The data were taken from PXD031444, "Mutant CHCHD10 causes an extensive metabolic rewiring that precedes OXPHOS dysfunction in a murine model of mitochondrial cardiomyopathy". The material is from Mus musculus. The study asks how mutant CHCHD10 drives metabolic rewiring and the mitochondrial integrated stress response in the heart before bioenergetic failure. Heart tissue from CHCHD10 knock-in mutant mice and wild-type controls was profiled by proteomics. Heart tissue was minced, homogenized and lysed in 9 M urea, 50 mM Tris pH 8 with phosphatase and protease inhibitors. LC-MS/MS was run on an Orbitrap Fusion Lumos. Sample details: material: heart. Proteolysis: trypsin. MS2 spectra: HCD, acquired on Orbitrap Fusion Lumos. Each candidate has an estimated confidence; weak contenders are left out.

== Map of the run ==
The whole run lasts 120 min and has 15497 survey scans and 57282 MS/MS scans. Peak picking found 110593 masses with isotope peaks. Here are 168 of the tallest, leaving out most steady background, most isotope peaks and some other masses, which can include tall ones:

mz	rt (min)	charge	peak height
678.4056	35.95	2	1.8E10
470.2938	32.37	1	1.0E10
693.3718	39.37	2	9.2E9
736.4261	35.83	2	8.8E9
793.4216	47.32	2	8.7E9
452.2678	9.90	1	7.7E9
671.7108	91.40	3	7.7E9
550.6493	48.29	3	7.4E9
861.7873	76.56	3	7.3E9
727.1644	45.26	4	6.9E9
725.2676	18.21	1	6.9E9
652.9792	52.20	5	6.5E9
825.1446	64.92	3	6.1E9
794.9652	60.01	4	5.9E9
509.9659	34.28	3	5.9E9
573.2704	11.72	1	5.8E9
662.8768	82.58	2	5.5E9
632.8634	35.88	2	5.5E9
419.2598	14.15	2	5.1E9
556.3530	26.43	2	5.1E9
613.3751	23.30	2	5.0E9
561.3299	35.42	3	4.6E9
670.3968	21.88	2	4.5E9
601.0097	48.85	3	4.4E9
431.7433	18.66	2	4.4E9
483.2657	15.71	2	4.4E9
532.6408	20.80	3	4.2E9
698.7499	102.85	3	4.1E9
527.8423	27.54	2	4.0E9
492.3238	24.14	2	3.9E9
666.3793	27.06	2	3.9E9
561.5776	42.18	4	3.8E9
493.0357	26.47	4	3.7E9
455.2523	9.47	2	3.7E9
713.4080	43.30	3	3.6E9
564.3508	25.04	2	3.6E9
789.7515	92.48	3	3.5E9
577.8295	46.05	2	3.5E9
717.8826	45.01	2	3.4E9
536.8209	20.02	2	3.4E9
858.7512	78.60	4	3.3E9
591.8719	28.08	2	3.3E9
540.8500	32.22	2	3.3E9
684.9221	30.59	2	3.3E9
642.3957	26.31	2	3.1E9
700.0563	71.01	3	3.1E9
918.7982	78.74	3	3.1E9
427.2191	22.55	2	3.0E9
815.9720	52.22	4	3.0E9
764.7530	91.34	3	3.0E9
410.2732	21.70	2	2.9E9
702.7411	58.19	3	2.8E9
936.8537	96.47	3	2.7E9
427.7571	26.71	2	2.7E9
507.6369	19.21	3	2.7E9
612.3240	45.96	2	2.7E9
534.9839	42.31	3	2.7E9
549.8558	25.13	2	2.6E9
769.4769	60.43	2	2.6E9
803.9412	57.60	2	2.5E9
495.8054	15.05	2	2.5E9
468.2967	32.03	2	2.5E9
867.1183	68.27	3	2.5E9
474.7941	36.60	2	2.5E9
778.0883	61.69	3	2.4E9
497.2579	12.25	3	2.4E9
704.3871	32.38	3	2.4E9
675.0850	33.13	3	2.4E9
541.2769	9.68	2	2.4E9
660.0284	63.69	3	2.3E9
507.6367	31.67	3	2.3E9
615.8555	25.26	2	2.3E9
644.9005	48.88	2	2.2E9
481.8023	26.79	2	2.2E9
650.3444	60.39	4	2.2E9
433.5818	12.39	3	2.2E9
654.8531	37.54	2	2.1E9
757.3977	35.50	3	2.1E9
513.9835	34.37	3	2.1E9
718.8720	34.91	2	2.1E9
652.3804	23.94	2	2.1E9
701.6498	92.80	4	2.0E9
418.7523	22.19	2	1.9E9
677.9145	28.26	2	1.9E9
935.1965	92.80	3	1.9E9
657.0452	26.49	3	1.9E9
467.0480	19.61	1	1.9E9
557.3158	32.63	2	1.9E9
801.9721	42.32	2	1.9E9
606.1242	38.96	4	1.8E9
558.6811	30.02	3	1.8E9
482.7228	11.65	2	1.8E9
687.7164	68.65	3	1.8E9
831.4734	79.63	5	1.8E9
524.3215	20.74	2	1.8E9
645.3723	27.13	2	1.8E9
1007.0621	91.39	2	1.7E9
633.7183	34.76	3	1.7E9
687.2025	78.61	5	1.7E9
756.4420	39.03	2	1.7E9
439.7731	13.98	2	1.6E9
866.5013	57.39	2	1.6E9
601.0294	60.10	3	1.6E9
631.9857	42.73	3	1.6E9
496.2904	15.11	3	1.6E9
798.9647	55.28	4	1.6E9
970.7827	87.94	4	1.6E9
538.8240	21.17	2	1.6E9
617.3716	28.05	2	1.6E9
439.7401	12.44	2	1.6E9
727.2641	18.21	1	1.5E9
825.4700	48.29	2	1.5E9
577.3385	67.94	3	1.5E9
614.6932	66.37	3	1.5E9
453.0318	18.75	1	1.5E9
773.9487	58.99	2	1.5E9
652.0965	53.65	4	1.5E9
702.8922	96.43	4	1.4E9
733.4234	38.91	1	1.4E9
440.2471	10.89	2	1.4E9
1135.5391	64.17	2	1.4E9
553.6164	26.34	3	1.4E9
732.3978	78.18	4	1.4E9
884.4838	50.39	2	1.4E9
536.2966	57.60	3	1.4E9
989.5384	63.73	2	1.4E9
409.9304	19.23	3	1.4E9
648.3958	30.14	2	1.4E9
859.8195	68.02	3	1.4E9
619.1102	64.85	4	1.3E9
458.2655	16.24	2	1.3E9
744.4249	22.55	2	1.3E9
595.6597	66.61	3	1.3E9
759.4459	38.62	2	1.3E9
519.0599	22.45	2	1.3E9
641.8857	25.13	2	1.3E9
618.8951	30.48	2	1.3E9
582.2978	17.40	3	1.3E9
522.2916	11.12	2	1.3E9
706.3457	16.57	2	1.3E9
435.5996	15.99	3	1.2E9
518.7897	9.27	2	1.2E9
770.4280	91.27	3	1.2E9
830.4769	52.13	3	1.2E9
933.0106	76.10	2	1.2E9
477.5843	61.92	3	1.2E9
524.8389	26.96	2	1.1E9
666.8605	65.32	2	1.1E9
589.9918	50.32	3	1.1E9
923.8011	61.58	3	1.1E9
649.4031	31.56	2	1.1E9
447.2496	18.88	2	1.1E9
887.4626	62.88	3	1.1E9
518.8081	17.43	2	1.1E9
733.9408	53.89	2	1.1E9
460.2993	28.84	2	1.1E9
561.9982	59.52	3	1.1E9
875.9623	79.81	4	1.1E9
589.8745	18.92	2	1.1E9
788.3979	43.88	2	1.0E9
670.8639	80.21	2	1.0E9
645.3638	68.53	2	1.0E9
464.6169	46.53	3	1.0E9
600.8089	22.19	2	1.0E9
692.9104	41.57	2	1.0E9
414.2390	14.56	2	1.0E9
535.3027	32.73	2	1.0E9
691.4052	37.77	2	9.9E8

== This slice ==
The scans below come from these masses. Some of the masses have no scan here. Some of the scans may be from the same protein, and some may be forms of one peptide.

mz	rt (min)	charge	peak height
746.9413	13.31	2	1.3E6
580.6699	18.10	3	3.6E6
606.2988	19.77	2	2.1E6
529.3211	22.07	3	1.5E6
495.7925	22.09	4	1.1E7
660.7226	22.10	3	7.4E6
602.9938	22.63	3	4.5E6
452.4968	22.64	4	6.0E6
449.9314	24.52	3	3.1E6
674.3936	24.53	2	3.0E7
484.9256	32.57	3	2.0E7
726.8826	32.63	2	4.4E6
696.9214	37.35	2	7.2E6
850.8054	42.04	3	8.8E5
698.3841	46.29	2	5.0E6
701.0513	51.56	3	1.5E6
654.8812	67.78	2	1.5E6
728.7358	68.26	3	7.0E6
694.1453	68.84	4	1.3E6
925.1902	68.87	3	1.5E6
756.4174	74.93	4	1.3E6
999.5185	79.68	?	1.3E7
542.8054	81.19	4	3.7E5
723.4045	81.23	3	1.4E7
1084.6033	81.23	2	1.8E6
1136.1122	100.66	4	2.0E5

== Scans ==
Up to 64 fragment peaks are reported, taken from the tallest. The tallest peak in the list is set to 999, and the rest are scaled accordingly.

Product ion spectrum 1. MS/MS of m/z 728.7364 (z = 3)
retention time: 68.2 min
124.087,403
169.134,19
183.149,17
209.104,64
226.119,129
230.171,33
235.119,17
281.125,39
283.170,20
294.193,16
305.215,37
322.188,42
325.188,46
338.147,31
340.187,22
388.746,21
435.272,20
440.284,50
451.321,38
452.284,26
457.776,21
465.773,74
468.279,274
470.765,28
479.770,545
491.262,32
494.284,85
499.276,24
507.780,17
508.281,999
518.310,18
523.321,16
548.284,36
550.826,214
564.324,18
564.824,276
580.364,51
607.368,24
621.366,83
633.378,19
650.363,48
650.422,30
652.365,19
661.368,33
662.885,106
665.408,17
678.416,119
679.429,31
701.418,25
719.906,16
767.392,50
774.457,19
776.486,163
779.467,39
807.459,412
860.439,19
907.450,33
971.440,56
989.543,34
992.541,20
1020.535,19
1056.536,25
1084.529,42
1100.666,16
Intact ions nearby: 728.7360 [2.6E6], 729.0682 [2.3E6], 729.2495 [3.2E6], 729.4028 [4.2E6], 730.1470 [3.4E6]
Peptide candidates:
* [TMTpro]-FAEDM[Oxidation]GIPQVPVEK[TMTpro] (0.90)
Explained peaks: 451.32 = y1 +K[TMTpro]; 580.36 = y2 +E; 679.43 = y3 +V; 776.49 = y4 +P; 388.75 = y4^2; 1100.67 = y7 +PQV; 452.28 = b1 +[TMTpro]-F; 523.32 = b2 +A; 652.37 = b3 +E; 767.39 = b4 +D; 971.44 = b6 +M[Oxidation]G; 1084.53 = b7 +I; 907.45 = b6-64; 1020.54 = b7-64; 1056.54 = a7; 305.22 = tag ion

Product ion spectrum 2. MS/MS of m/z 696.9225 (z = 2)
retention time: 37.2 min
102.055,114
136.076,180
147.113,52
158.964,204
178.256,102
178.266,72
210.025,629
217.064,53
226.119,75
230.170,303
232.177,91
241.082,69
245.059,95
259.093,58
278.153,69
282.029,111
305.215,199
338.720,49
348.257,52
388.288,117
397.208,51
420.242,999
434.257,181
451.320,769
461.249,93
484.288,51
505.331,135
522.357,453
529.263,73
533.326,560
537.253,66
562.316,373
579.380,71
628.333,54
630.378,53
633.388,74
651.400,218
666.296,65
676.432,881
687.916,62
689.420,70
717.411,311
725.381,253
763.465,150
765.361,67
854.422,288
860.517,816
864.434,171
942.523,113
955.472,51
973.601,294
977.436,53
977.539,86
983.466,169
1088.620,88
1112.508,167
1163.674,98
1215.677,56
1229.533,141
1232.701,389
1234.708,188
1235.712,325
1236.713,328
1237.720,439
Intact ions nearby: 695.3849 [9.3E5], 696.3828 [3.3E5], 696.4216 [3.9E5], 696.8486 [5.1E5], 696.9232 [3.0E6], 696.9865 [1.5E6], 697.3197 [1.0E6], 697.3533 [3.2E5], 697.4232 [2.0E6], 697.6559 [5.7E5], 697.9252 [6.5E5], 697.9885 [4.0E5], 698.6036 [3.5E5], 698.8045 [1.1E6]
Peptide candidates:
* [TMTpro]-DLPSPQK[TMTpro] (0.99)
Explained peaks: 451.32 = y1 +K[TMTpro]; 579.38 = y2 +Q; 676.43 = y3 +P; 763.47 = y4 +S; 860.52 = y5 +P; 973.60 = y6 +L; 420.24 = b1 +[TMTpro]-D; 533.33 = b2 +L; 630.38 = b3 +P; 717.41 = b4 +S; 942.52 = b6 +PQ; 505.33 = a2; 689.42 = a4; 687.92 = p-18^2; 305.22 = tag ion

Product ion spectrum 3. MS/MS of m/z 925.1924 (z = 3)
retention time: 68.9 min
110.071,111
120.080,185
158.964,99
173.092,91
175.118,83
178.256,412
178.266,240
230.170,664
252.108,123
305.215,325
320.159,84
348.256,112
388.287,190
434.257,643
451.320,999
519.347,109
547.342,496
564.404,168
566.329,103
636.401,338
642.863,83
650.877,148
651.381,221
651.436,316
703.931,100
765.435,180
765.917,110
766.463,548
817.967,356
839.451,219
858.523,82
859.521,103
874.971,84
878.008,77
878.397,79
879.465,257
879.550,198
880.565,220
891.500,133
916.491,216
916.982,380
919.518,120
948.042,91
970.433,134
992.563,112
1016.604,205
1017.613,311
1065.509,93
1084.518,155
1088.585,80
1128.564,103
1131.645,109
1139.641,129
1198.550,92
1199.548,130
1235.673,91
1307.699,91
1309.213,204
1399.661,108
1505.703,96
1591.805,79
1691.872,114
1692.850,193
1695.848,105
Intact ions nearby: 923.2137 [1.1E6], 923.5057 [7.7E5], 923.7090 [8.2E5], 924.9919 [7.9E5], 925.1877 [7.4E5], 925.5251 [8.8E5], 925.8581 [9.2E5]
Peptide candidates:
* [TMTpro]-ELPTLK[TMTpro]DNDFINEGQK[TMTpro] (0.99)
Explained peaks: 451.32 = y1 +K[TMTpro]; 636.40 = y3 +GQ; 992.56 = y6 +INE; 1139.64 = y7 +F; 434.26 = b1 +[TMTpro]-E; 547.34 = b2 +L; 858.52 = b5 +PTL; 817.97 = b9^2; 891.50 = b10^2 +F; 948.04 = b11^2 +I; 519.35 = a2; 919.52 = p-17^3; 859.52 = internal-PTLK[TMTpro]D; 120.08 = imm F; 305.22 = tag ion

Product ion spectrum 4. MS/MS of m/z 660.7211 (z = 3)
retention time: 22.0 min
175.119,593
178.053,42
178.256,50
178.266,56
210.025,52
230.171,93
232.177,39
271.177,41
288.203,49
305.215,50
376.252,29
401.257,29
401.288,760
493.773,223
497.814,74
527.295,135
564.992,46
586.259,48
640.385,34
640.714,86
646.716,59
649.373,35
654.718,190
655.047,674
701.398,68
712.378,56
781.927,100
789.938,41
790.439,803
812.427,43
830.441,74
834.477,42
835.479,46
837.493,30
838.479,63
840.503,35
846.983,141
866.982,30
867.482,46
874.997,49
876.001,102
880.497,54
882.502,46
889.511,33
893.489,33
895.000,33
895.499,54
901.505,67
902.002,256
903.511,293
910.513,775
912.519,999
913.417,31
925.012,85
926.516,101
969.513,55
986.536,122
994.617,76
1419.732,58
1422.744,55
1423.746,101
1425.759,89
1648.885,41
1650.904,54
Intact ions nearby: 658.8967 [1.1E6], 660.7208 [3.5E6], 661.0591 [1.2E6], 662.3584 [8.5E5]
Peptide candidates:
* [TMTpro]-AK[TMTpro]ADRENADIIR (0.99)
Explained peaks: 175.12 = y1 +R; 288.20 = y2 +I; 401.29 = y3 +I; 701.40 = y6 +NAD; 830.44 = y7 +E; 986.54 = y8 +R; 493.77 = y8^2; 376.25 = b1 +[TMTpro]-A; 994.62 = b4 +K[TMTpro]AD; 497.81 = b4^2; 640.39 = b6^2 +RE; 790.44 = b9^2 +NAD; 846.98 = b10^2 +I; 271.18 = y2-17; 812.43 = y7-18; 969.51 = y8-17; 781.93 = b9-17^2; 838.48 = b10-17^2; 895.00 = b11-17^2; 654.72 = p-18^3; 655.05 = p-17^3; 305.22 = tag ion; 895.50 = b11-17^2 isotope

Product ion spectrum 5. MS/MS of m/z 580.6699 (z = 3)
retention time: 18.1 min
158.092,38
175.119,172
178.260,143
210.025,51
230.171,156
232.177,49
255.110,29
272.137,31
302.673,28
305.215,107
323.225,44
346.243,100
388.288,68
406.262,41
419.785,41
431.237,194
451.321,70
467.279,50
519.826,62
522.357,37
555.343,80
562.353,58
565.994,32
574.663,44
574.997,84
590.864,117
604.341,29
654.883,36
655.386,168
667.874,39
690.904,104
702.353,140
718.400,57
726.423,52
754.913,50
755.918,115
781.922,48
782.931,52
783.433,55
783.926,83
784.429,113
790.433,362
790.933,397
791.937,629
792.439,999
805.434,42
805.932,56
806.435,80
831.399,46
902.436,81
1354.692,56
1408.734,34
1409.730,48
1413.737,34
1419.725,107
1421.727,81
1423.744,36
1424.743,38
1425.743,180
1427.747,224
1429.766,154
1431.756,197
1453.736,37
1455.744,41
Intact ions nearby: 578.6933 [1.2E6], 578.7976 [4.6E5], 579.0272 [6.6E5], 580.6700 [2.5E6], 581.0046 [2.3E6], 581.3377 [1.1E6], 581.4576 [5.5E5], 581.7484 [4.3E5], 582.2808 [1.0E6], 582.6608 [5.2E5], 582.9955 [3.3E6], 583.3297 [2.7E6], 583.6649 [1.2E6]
Peptide candidates:
* [TMTpro]-TK[TMTpro]AEAAEAANR (0.99)
Explained peaks: 175.12 = y1 +R; 431.24 = y4 +AAN; 702.35 = y7 +AAE; 831.40 = y8 +E; 902.44 = y9 +A; 667.87 = y10^2 +K[TMTpro]; 406.26 = b1 +[TMTpro]-T; 419.79 = b2^2 +K[TMTpro]; 519.83 = b4^2 +AE; 555.34 = b5^2 +A; 590.86 = b6^2 +A; 655.39 = b7^2 +E; 690.90 = b8^2 +A; 726.42 = b9^2 +A; 158.09 = y1-17; 272.14 = y2-17; 574.66 = p-18^3; 575.00 = p-17^3; 305.22 = tag ion

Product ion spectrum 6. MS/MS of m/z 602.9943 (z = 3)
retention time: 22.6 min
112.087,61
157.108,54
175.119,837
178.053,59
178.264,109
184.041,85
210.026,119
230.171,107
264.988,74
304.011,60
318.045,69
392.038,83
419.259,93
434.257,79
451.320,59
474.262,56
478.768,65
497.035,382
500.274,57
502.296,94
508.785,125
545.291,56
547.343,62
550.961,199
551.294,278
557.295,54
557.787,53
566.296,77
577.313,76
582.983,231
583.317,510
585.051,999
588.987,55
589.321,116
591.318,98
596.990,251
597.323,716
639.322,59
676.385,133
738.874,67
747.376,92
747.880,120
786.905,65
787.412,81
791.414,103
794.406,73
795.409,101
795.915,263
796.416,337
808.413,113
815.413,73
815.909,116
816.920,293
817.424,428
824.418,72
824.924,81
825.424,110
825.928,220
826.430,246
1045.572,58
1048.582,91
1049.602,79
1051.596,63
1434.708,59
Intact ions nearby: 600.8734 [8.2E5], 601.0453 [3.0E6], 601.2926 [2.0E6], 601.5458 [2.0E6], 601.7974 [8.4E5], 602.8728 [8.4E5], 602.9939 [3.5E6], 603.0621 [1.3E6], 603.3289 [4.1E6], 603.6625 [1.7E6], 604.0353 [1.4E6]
Peptide candidates:
* [TMTpro]-ELEDREAELSRR (0.99)
Explained peaks: 175.12 = y1 +R; 508.79 = y8^2; 566.30 = y9^2 +D; 434.26 = b1 +[TMTpro]-E; 547.34 = b2 +L; 676.39 = b3 +E; 791.41 = b4 +D; 474.26 = b5^2 +R; 738.87 = b10^2; 157.11 = y1-18; 500.27 = y8-17^2; 557.30 = y9-18^2; 557.79 = y9-17^2; 808.41 = b11-17^2; 596.99 = p-18^3; 597.32 = p-17^3; 112.09 = imm R-17

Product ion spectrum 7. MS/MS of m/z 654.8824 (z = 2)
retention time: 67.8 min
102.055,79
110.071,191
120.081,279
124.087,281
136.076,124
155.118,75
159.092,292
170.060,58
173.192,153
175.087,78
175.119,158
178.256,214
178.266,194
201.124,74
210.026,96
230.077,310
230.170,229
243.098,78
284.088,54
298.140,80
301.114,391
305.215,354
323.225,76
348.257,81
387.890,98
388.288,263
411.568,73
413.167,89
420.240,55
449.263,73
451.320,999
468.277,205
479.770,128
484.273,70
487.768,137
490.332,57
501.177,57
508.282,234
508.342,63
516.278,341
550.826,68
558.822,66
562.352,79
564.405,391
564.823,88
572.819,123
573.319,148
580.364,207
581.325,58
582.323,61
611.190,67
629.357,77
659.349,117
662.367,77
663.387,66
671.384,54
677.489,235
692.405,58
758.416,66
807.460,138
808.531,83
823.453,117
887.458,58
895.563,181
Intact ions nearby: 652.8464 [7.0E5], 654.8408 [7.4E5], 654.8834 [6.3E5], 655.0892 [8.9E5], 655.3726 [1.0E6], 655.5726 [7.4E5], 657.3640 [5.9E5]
Peptide candidates:
* NDALSMIIK[TMTpro] (0.99)
Explained peaks: 451.32 = y1 +K[TMTpro]; 564.41 = y2 +I; 677.49 = y3 +I; 808.53 = y4 +M; 895.56 = y5 +S; 230.08 = b2 +ND; 301.11 = b3 +A; 284.09 = b3-17; 305.22 = tag ion

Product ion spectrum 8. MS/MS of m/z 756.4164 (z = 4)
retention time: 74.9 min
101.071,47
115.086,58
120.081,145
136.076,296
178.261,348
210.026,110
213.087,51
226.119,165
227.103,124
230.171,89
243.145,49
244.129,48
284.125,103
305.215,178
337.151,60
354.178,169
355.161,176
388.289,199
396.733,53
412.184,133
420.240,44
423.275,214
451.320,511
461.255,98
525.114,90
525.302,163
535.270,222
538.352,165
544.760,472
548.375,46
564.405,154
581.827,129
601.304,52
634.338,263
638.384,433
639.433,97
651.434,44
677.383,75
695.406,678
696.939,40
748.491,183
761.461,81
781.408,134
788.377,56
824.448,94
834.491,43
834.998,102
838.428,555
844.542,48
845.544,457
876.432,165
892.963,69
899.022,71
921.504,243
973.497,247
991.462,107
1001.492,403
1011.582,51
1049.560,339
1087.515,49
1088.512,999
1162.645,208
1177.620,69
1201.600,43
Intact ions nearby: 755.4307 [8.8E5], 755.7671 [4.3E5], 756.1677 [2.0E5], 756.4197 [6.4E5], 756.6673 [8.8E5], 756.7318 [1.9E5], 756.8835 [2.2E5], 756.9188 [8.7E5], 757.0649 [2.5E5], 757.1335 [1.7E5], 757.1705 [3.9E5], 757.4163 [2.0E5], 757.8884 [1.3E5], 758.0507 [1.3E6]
Peptide candidates:
* [TMTpro]-DDVFGYPQQFEDK[TMTpro]PPLSK[TMTpro] (0.99)
Explained peaks: 451.32 = y1 +K[TMTpro]; 538.35 = y2 +S; 651.43 = y3 +L; 748.49 = y4 +P; 845.54 = y5 +P; 423.28 = y5^2; 639.43 = y6^2 +K[TMTpro]; 696.94 = y7^2 +D; 761.46 = y8^2 +E; 835.00 = y9^2 +F; 899.02 = y10^2 +Q; 1011.58 = y12^2 +PQ; 420.24 = b1 +[TMTpro]-D; 535.27 = b2 +D; 634.34 = b3 +V; 781.41 = b4 +F; 838.43 = b5 +G; 1001.49 = b6 +Y; 973.50 = a6; 354.18 = internal-PQQ; 677.38 = internal-EDK[TMTpro]; 824.45 = internal-FEDK[TMTpro]; 101.07 = imm Q; 120.08 = imm F; 136.08 = imm Y; 305.22 = tag ion

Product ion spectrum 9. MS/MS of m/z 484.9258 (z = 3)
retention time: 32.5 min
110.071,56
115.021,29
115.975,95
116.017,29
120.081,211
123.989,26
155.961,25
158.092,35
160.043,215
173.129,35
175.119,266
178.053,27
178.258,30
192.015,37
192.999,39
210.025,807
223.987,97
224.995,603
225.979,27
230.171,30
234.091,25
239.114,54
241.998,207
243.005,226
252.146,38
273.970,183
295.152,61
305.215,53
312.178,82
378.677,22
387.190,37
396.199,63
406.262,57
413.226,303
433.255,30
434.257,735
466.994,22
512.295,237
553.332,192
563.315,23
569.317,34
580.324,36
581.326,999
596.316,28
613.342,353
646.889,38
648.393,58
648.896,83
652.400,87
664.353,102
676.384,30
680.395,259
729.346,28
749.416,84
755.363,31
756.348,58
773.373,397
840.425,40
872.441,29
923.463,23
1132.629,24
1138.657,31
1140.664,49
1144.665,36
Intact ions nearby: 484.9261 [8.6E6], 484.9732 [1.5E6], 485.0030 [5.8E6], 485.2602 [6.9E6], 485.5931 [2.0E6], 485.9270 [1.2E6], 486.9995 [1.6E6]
Peptide candidates:
* [TMTpro]-EFVC[Carbamidomethyl]TVTHR (0.99)
Explained peaks: 175.12 = y1 +R; 312.18 = y2 +H; 413.23 = y3 +T; 512.30 = y4 +V; 613.34 = y5 +T; 773.37 = y6 +C[Carbamidomethyl]; 387.19 = y6^2; 872.44 = y7 +V; 434.26 = b1 +[TMTpro]-E; 581.33 = b2 +F; 680.40 = b3 +V; 840.43 = b4 +C[Carbamidomethyl]; 158.09 = y1-17; 295.15 = y2-17; 396.20 = y3-17; 596.32 = y5-17; 755.36 = y6-18; 756.35 = y6-17; 378.68 = y6-17^2; 563.32 = b2-18; 923.46 = b5-18; 406.26 = a1; 553.33 = a2; 652.40 = a3; 239.11 = internal-TH; 110.07 = imm H; 120.08 = imm F; 305.22 = tag ion

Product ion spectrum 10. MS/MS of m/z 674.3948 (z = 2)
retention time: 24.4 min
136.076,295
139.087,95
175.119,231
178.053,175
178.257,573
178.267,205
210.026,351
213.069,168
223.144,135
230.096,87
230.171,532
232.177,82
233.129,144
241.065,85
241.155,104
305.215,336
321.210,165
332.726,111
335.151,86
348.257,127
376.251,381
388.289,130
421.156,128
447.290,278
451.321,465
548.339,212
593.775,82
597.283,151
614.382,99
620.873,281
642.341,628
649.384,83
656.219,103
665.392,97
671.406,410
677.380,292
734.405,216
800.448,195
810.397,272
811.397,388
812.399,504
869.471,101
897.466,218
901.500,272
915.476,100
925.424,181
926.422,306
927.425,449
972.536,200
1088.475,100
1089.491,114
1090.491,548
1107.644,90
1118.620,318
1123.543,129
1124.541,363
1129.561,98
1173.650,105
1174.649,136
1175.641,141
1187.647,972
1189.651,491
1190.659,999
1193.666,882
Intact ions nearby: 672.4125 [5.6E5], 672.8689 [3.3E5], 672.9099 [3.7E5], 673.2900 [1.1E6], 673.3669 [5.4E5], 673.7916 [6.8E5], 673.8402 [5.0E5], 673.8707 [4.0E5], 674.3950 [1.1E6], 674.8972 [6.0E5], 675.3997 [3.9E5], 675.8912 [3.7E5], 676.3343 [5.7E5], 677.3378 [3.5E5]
Peptide candidates:
* [TMTpro]-AATEGYK[TMTpro] (0.99)
Explained peaks: 451.32 = y1 +K[TMTpro]; 614.38 = y2 +Y; 671.41 = y3 +G; 800.45 = y4 +E; 901.50 = y5 +T; 972.54 = y6 +A; 376.25 = b1 +[TMTpro]-A; 447.29 = b2 +A; 548.34 = b3 +T; 677.38 = b4 +E; 734.41 = b5 +G; 897.47 = b6 +Y; 348.26 = a1; 649.38 = a4; 869.47 = a6; 665.39 = p-18^2; 136.08 = imm Y; 305.22 = tag ion

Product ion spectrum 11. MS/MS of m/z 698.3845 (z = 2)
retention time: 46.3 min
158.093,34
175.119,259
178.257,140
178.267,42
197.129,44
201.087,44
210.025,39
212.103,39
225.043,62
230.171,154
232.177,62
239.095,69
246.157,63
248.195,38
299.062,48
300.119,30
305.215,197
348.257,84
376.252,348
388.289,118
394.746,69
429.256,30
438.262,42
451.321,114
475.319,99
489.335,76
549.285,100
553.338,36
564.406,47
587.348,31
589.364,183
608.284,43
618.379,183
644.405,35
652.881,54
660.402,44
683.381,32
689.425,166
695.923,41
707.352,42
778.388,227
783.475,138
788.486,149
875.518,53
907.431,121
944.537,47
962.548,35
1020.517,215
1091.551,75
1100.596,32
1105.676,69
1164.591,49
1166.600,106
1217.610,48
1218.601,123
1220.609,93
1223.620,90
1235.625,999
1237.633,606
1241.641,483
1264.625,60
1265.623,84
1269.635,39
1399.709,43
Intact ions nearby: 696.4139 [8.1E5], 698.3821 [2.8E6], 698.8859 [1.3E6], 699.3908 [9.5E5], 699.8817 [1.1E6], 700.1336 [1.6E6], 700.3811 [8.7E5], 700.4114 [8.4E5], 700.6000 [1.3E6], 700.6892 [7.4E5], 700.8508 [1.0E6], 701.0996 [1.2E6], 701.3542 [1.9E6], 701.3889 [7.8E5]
Peptide candidates:
* [TMTpro]-ALEAVSSC[Carbamidomethyl]VR (0.99)
Explained peaks: 175.12 = y1 +R; 608.28 = y5; 707.35 = y6 +V; 778.39 = y7 +A; 907.43 = y8 +E; 1020.52 = y9 +L; 376.25 = b1 +[TMTpro]-A; 489.34 = b2 +L; 618.38 = b3 +E; 788.49 = b5 +AV; 875.52 = b6 +S; 962.55 = b7 +S; 158.09 = y1-17; 944.54 = b7-18; 348.26 = a1; 305.22 = tag ion

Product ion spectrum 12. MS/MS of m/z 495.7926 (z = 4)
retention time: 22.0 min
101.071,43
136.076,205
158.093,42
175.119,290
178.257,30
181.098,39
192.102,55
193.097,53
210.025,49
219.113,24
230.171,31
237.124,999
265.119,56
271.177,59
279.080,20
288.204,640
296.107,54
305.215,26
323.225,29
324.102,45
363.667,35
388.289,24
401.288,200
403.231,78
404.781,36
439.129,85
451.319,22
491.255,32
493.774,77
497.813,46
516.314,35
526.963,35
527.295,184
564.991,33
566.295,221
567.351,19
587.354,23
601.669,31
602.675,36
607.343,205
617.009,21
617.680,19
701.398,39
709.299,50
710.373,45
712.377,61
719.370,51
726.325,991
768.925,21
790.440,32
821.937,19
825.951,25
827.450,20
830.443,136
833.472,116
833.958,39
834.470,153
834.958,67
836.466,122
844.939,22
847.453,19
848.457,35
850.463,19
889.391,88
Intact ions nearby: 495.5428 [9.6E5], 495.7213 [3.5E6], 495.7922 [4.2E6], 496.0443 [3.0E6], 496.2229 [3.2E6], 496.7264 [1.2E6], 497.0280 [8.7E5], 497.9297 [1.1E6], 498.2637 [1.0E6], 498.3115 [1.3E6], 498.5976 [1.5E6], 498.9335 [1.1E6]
Same neutral mass as scan 4, at another charge and at about the same time. The peaks in common include scan 4's b4^2, b9^2, y1, y2, y3, y6, y7 and y8^2.
Peptide candidates:
* [TMTpro]-AK[TMTpro]ADRENADIIR (0.99)
Explained peaks: 175.12 = y1 +R; 288.20 = y2 +I; 401.29 = y3 +I; 516.31 = y4 +D; 587.35 = y5 +A; 701.40 = y6 +N; 830.44 = y7 +E; 493.77 = y8^2 +R; 404.78 = b2^2 +[TMTpro]-AK[TMTpro]; 497.81 = b4^2 +AD; 790.44 = b9^2; 527.30 = b9^3; 564.99 = b10^3 +I; 158.09 = y1-17; 271.18 = y2-17; 567.35 = b5-17^2; 305.22 = tag ion

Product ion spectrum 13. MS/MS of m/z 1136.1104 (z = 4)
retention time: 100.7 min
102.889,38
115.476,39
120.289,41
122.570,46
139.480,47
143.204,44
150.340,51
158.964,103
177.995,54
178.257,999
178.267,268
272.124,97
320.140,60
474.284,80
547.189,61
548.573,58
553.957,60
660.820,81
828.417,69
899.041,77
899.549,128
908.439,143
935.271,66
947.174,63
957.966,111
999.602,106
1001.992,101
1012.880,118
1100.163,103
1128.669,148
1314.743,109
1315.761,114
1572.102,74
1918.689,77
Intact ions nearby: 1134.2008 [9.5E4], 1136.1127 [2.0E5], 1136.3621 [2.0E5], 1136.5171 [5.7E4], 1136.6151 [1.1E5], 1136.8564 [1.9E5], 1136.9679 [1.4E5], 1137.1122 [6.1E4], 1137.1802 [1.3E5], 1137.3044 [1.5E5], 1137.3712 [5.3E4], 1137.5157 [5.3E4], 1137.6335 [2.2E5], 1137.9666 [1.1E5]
Peptide candidates: not identified

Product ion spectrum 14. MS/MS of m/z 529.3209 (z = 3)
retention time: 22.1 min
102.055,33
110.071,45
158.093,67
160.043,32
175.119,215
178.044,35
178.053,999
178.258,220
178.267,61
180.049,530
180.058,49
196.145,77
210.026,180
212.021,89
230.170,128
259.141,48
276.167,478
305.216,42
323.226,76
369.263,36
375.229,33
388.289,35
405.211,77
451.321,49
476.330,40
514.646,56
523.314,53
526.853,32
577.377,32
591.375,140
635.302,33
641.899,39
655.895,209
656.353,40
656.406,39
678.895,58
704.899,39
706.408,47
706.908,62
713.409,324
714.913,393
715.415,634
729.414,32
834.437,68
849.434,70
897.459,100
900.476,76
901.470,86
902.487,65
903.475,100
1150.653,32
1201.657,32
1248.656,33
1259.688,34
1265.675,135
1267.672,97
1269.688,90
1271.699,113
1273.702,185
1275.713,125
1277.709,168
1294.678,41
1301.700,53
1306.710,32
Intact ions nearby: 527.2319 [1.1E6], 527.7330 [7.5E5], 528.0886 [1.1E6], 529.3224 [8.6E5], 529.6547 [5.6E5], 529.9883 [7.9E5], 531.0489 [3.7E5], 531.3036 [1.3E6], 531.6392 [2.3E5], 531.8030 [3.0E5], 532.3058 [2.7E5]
Peptide candidates:
* [TMTpro]-K[TMTpro]TLTEETR (0.99)
Explained peaks: 175.12 = y1 +R; 276.17 = y2 +T; 405.21 = y3 +E; 635.30 = y5 +TE; 849.43 = y7 +TL; 369.26 = b1^2 +[TMTpro]-K[TMTpro]; 476.33 = b3^2 +TL; 526.85 = b4^2 +T; 591.38 = b5^2 +E; 655.90 = b6^2 +E; 158.09 = y1-17; 259.14 = y2-17; 523.31 = p-18^3; 102.06 = imm E; 305.22 = tag ion

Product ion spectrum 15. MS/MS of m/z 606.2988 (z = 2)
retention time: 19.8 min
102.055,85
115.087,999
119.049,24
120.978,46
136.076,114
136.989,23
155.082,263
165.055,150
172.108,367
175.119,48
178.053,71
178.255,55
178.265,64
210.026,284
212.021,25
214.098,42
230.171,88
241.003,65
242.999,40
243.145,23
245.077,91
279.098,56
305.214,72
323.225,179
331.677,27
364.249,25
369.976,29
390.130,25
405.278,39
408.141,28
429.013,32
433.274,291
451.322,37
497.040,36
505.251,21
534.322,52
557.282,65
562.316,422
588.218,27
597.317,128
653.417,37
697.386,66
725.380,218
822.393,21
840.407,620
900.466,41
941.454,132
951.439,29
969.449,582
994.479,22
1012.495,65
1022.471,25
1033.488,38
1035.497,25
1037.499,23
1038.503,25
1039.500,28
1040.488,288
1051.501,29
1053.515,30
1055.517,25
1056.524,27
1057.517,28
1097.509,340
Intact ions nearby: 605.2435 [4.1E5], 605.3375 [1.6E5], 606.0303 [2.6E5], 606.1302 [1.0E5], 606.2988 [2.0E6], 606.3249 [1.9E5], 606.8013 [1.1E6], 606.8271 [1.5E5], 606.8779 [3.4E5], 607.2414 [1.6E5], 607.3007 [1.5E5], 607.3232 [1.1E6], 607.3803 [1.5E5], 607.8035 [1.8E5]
Peptide candidates: no reliable match

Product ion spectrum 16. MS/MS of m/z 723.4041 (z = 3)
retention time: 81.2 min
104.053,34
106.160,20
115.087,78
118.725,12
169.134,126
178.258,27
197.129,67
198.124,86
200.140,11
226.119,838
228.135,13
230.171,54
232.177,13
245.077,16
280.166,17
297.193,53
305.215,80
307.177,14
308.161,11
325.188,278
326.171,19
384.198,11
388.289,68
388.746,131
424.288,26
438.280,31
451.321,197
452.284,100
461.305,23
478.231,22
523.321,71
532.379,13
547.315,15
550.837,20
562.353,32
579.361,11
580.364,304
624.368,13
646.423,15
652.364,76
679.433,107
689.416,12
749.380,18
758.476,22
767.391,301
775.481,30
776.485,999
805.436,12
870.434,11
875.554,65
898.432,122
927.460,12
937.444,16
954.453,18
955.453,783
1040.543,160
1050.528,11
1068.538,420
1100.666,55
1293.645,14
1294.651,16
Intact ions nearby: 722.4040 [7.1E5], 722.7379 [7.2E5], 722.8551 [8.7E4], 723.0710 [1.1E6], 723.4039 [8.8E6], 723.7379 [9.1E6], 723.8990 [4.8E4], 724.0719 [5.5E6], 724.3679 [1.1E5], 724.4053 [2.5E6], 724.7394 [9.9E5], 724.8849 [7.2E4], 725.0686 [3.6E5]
Relative to scan 1, this peptide measures about 16.00 Da lighter. Recurring here: scan 1's b3, b4, y1, y2, y3, y4, y4^2 and y7. Shifted by that mass: scan 1's b6 to 955.45, b7 to 1068.54.
Peptide candidates:
* [TMTpro]-FAEDMGIPQVPVEK[TMTpro] (0.99)
Explained peaks: 451.32 = y1 +K[TMTpro]; 580.36 = y2 +E; 679.43 = y3 +V; 776.49 = y4 +P; 388.75 = y4^2; 875.55 = y5 +V; 438.28 = y5^2; 1100.67 = y7 +PQ; 550.84 = y7^2; 452.28 = b1 +[TMTpro]-F; 523.32 = b2 +A; 652.36 = b3 +E; 767.39 = b4 +D; 898.43 = b5 +M; 955.45 = b6 +G; 1068.54 = b7 +I; 1293.65 = b9 +PQ; 562.35 = y2-18; 758.48 = y4-18; 749.38 = b4-18; 937.44 = b6-18; 1050.53 = b7-18; 424.29 = a1; 624.37 = a3; 870.43 = a5; 927.46 = a6; 1040.54 = a7; 169.13 = internal-VP-28; 197.13 = internal-VP; 198.12 = internal-PQ-28; 200.14 = internal-QV-28; 226.12 = internal-PQ; 228.14 = internal-QV; 245.08 = internal-ED; 308.16 = internal-PVE-18; 325.19 = internal-PQV; 326.17 = internal-PVE; 104.05 = imm M; 305.22 = tag ion; 1294.65 = b9 isotope

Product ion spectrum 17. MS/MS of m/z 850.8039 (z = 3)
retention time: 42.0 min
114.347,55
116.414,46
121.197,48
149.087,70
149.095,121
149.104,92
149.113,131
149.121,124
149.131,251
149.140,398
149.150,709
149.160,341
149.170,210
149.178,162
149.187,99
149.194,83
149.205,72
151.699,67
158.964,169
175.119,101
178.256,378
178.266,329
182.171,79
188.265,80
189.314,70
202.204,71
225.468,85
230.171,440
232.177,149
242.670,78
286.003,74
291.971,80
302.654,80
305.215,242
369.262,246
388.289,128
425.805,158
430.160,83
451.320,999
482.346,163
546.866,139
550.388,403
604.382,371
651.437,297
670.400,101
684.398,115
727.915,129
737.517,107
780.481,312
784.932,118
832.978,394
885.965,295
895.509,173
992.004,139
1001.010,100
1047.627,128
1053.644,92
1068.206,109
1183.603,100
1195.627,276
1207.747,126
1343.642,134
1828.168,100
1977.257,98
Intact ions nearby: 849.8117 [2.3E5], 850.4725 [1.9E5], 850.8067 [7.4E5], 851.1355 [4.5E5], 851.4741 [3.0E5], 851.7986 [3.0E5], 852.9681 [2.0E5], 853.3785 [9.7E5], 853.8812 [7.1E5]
Peptide candidates:
* [TMTpro]-K[TMTpro]IIEDC[Carbamidomethyl]SNSDETVK[TMTpro] (0.99)
Explained peaks: 451.32 = y1 +K[TMTpro]; 550.39 = y2 +V; 651.44 = y3 +T; 780.48 = y4 +E; 895.51 = y5 +D; 1343.64 = y9; 737.52 = b1 +[TMTpro]-K[TMTpro]; 369.26 = b1^2; 425.81 = b2^2 +I; 482.35 = b3^2 +I; 546.87 = b4^2 +E; 1207.75 = b5 +D; 604.38 = b5^2; 684.40 = b6^2 +C[Carbamidomethyl]; 727.92 = b7^2 +S; 784.93 = b8^2 +N; 885.97 = b10^2 +SD; 1001.01 = b12^2 +ET; 992.00 = b12-18^2; 305.22 = tag ion

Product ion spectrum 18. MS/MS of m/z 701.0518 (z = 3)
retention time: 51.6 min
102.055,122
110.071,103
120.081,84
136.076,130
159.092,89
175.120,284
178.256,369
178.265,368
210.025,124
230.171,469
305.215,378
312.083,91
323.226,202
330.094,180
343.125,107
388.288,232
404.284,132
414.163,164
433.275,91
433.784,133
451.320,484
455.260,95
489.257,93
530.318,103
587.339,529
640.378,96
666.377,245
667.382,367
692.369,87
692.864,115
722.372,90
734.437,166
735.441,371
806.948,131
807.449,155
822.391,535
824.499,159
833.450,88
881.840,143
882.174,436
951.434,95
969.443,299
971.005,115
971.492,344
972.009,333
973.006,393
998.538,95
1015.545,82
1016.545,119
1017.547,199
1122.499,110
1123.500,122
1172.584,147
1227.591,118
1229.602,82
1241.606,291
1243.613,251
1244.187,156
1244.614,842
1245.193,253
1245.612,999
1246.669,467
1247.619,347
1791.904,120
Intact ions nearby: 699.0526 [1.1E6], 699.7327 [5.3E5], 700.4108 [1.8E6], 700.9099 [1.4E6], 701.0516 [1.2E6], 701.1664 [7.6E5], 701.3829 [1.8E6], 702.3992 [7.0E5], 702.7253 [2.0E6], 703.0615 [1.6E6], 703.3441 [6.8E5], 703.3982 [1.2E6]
Peptide candidates:
* [TMTpro]-K[TMTpro]EIGQDGFEWQR (0.90)
Explained peaks: 175.12 = y1 +R; 489.26 = y3 +WQ; 822.39 = y6 +GFE; 1122.50 = y9 +GQD; 433.78 = b2^2 +[TMTpro]-K[TMTpro]E; 640.38 = b6^2; 806.95 = b9^2 +GFE; 102.06 = imm E; 120.08 = imm F; 159.09 = imm W; 305.22 = tag ion; 807.45 = b9^2 isotope; 1123.50 = y9 isotope

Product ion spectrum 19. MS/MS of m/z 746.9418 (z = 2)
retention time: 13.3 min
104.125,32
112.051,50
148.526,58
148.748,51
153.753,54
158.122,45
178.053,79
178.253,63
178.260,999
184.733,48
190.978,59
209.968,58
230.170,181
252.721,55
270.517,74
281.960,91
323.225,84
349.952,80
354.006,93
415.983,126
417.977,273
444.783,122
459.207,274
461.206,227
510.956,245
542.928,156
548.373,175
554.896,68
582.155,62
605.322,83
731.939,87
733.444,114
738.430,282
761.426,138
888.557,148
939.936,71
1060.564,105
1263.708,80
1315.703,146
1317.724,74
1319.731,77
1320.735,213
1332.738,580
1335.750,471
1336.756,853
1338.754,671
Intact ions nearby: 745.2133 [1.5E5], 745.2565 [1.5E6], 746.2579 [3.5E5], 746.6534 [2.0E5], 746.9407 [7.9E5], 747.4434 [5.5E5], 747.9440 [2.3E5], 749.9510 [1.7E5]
Peptide candidates:
* [TMTpro]-GAGDRPSPK[TMTpro] (0.90)
Explained peaks: 548.37 = y2 +PK[TMTpro]; 888.56 = y5 +RPS; 444.78 = y5^2; 605.32 = b4; 761.43 = b5 +R; 738.43 = p-17^2

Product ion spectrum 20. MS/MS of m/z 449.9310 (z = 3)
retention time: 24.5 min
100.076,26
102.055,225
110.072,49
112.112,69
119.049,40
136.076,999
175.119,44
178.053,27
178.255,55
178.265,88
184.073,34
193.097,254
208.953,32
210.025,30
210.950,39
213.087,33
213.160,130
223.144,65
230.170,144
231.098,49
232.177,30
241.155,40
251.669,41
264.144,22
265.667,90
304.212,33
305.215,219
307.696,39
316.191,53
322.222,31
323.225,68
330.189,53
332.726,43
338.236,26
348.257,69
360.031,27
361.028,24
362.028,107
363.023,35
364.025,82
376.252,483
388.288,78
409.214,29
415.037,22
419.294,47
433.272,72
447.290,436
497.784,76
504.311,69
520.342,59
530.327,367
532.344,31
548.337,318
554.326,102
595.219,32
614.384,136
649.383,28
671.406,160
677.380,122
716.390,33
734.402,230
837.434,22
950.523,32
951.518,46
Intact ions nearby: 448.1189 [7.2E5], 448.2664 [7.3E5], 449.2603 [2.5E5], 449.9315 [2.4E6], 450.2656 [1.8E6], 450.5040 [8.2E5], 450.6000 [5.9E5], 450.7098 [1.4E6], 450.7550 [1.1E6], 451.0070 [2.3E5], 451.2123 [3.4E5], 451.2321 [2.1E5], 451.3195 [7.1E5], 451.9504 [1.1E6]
The same neutral mass as scan 10, at another charge and at about the same time. Shared peaks include that scan's b1, b2, b3, b4, b5, y2 and y3.
Peptide candidates:
* [TMTpro]-AATEGYK[TMTpro] (0.90)
Explained peaks: 614.38 = y2 +YK[TMTpro]; 307.70 = y2^2; 671.41 = y3 +G; 376.25 = b1 +[TMTpro]-A; 447.29 = b2 +A; 548.34 = b3 +T; 677.38 = b4 +E; 734.40 = b5 +G; 530.33 = b3-18; 716.39 = b5-18; 348.26 = a1; 419.29 = a2; 520.34 = a3; 649.38 = a4; 213.09 = internal-TE-18; 231.10 = internal-TE; 102.06 = imm E; 136.08 = imm Y; 305.22 = tag ion

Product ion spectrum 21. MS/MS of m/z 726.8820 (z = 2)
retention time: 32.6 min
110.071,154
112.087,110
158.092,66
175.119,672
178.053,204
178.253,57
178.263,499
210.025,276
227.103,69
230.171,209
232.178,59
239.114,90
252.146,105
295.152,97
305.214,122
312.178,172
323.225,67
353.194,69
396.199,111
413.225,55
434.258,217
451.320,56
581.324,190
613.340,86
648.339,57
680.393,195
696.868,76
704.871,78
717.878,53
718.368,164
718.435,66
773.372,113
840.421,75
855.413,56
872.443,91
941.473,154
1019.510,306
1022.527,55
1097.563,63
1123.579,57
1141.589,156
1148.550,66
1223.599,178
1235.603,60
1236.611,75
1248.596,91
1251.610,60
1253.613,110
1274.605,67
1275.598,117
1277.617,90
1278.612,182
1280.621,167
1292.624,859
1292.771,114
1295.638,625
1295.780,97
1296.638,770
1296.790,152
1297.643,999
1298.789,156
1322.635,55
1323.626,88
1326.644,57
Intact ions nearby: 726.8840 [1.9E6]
Same neutral mass as scan 9, in a different charge state and at about the same time. The peaks in common include that scan's b3, b4, y1, y2, y3, y5, y6 and y7.
Peptide candidates:
* [TMTpro]-EFVC[Carbamidomethyl]TVTHR (0.99)
Explained peaks: 175.12 = y1 +R; 312.18 = y2 +H; 413.23 = y3 +T; 613.34 = y5 +TV; 773.37 = y6 +C[Carbamidomethyl]; 872.44 = y7 +V; 1019.51 = y8 +F; 434.26 = b1 +[TMTpro]-E; 581.32 = b2 +F; 680.39 = b3 +V; 840.42 = b4 +C[Carbamidomethyl]; 941.47 = b5 +T; 1141.59 = b7 +VT; 158.09 = y1-17; 295.15 = y2-17; 396.20 = y3-17; 855.41 = y7-17; 1022.53 = b6-18; 1123.58 = b7-18; 717.88 = p-18^2; 718.37 = p-17^2; 110.07 = imm H; 112.09 = imm R-17; 305.21 = tag ion

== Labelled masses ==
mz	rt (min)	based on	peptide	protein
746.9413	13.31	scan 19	[TMTpro]-GAGDRPSPK[TMTpro]	Atad3a
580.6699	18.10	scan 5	[TMTpro]-TK[TMTpro]AEAAEAANR	Gbp2
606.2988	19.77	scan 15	unknown	-
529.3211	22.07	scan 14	[TMTpro]-K[TMTpro]TLTEETR	Atad3a
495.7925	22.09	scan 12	[TMTpro]-AK[TMTpro]ADRENADIIR	Atad3a
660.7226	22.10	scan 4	[TMTpro]-AK[TMTpro]ADRENADIIR	Atad3a
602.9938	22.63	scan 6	[TMTpro]-ELEDREAELSRR	Chchd6
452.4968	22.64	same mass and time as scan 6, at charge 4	[TMTpro]-ELEDREAELSRR	Chchd6
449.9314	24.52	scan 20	[TMTpro]-AATEGYK[TMTpro]	Asrgl1
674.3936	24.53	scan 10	[TMTpro]-AATEGYK[TMTpro]	Asrgl1
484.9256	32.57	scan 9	[TMTpro]-EFVC[Carbamidomethyl]TVTHR	Ighm
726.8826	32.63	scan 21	[TMTpro]-EFVC[Carbamidomethyl]TVTHR	Ighm
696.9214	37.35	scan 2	[TMTpro]-DLPSPQK[TMTpro]	Ighm
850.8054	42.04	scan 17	[TMTpro]-K[TMTpro]IIEDC[Carbamidomethyl]SNSDETVK[TMTpro]	Usp9x
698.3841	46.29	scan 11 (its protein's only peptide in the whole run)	[TMTpro]-ALEAVSSC[Carbamidomethyl]VR	Mars2 (rests on one peptide)
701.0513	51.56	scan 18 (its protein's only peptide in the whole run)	[TMTpro]-K[TMTpro]EIGQDGFEWQR	Map4 (rests on one peptide)
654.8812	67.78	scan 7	NDALSMIIK[TMTpro]	Usp9x
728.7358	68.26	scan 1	[TMTpro]-FAEDM[Oxidation]GIPQVPVEK[TMTpro]	Asrgl1
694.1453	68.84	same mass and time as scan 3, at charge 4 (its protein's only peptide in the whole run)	[TMTpro]-ELPTLK[TMTpro]DNDFINEGQK[TMTpro]	Pip4k2a (rests on one peptide)
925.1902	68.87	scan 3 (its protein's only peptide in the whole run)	[TMTpro]-ELPTLK[TMTpro]DNDFINEGQK[TMTpro]	Pip4k2a (rests on one peptide)
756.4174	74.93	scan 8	[TMTpro]-DDVFGYPQQFEDK[TMTpro]PPLSK[TMTpro]	Usp9x
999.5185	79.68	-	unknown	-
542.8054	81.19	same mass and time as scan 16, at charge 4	[TMTpro]-FAEDMGIPQVPVEK[TMTpro]	Asrgl1
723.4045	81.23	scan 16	[TMTpro]-FAEDMGIPQVPVEK[TMTpro]	Asrgl1
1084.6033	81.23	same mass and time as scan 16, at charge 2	[TMTpro]-FAEDMGIPQVPVEK[TMTpro]	Asrgl1
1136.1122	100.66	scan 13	unknown	-

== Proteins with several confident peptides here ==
- Scans 1, 10, 16 and 20: 2 peptides of Isoaspartyl peptidase/L-asparaginase (Asrgl1, Q8C0M9). These scans cover residues 47-53 and 142-155 of its 326 residues.
- Scans 2, 9 and 21: 2 peptides of Immunoglobulin heavy constant mu (Ighm, P01872). These scans cover residues 301-316 of its 454 residues.
- Scans 4, 12, 14 and 19: 3 peptides of ATPase family AAA domain-containing protein 3A (Atad3a, Q925I1). These scans cover residues 35-43, 116-123 and 196-207 of its 591 residues.
- Scans 7, 8 and 17: 3 peptides of Ubiquitin carboxyl-terminal hydrolase 9X (Usp9x, P70398). These scans cover residues 304-312, 1615-1632 and 2288-2301 of its 2559 residues.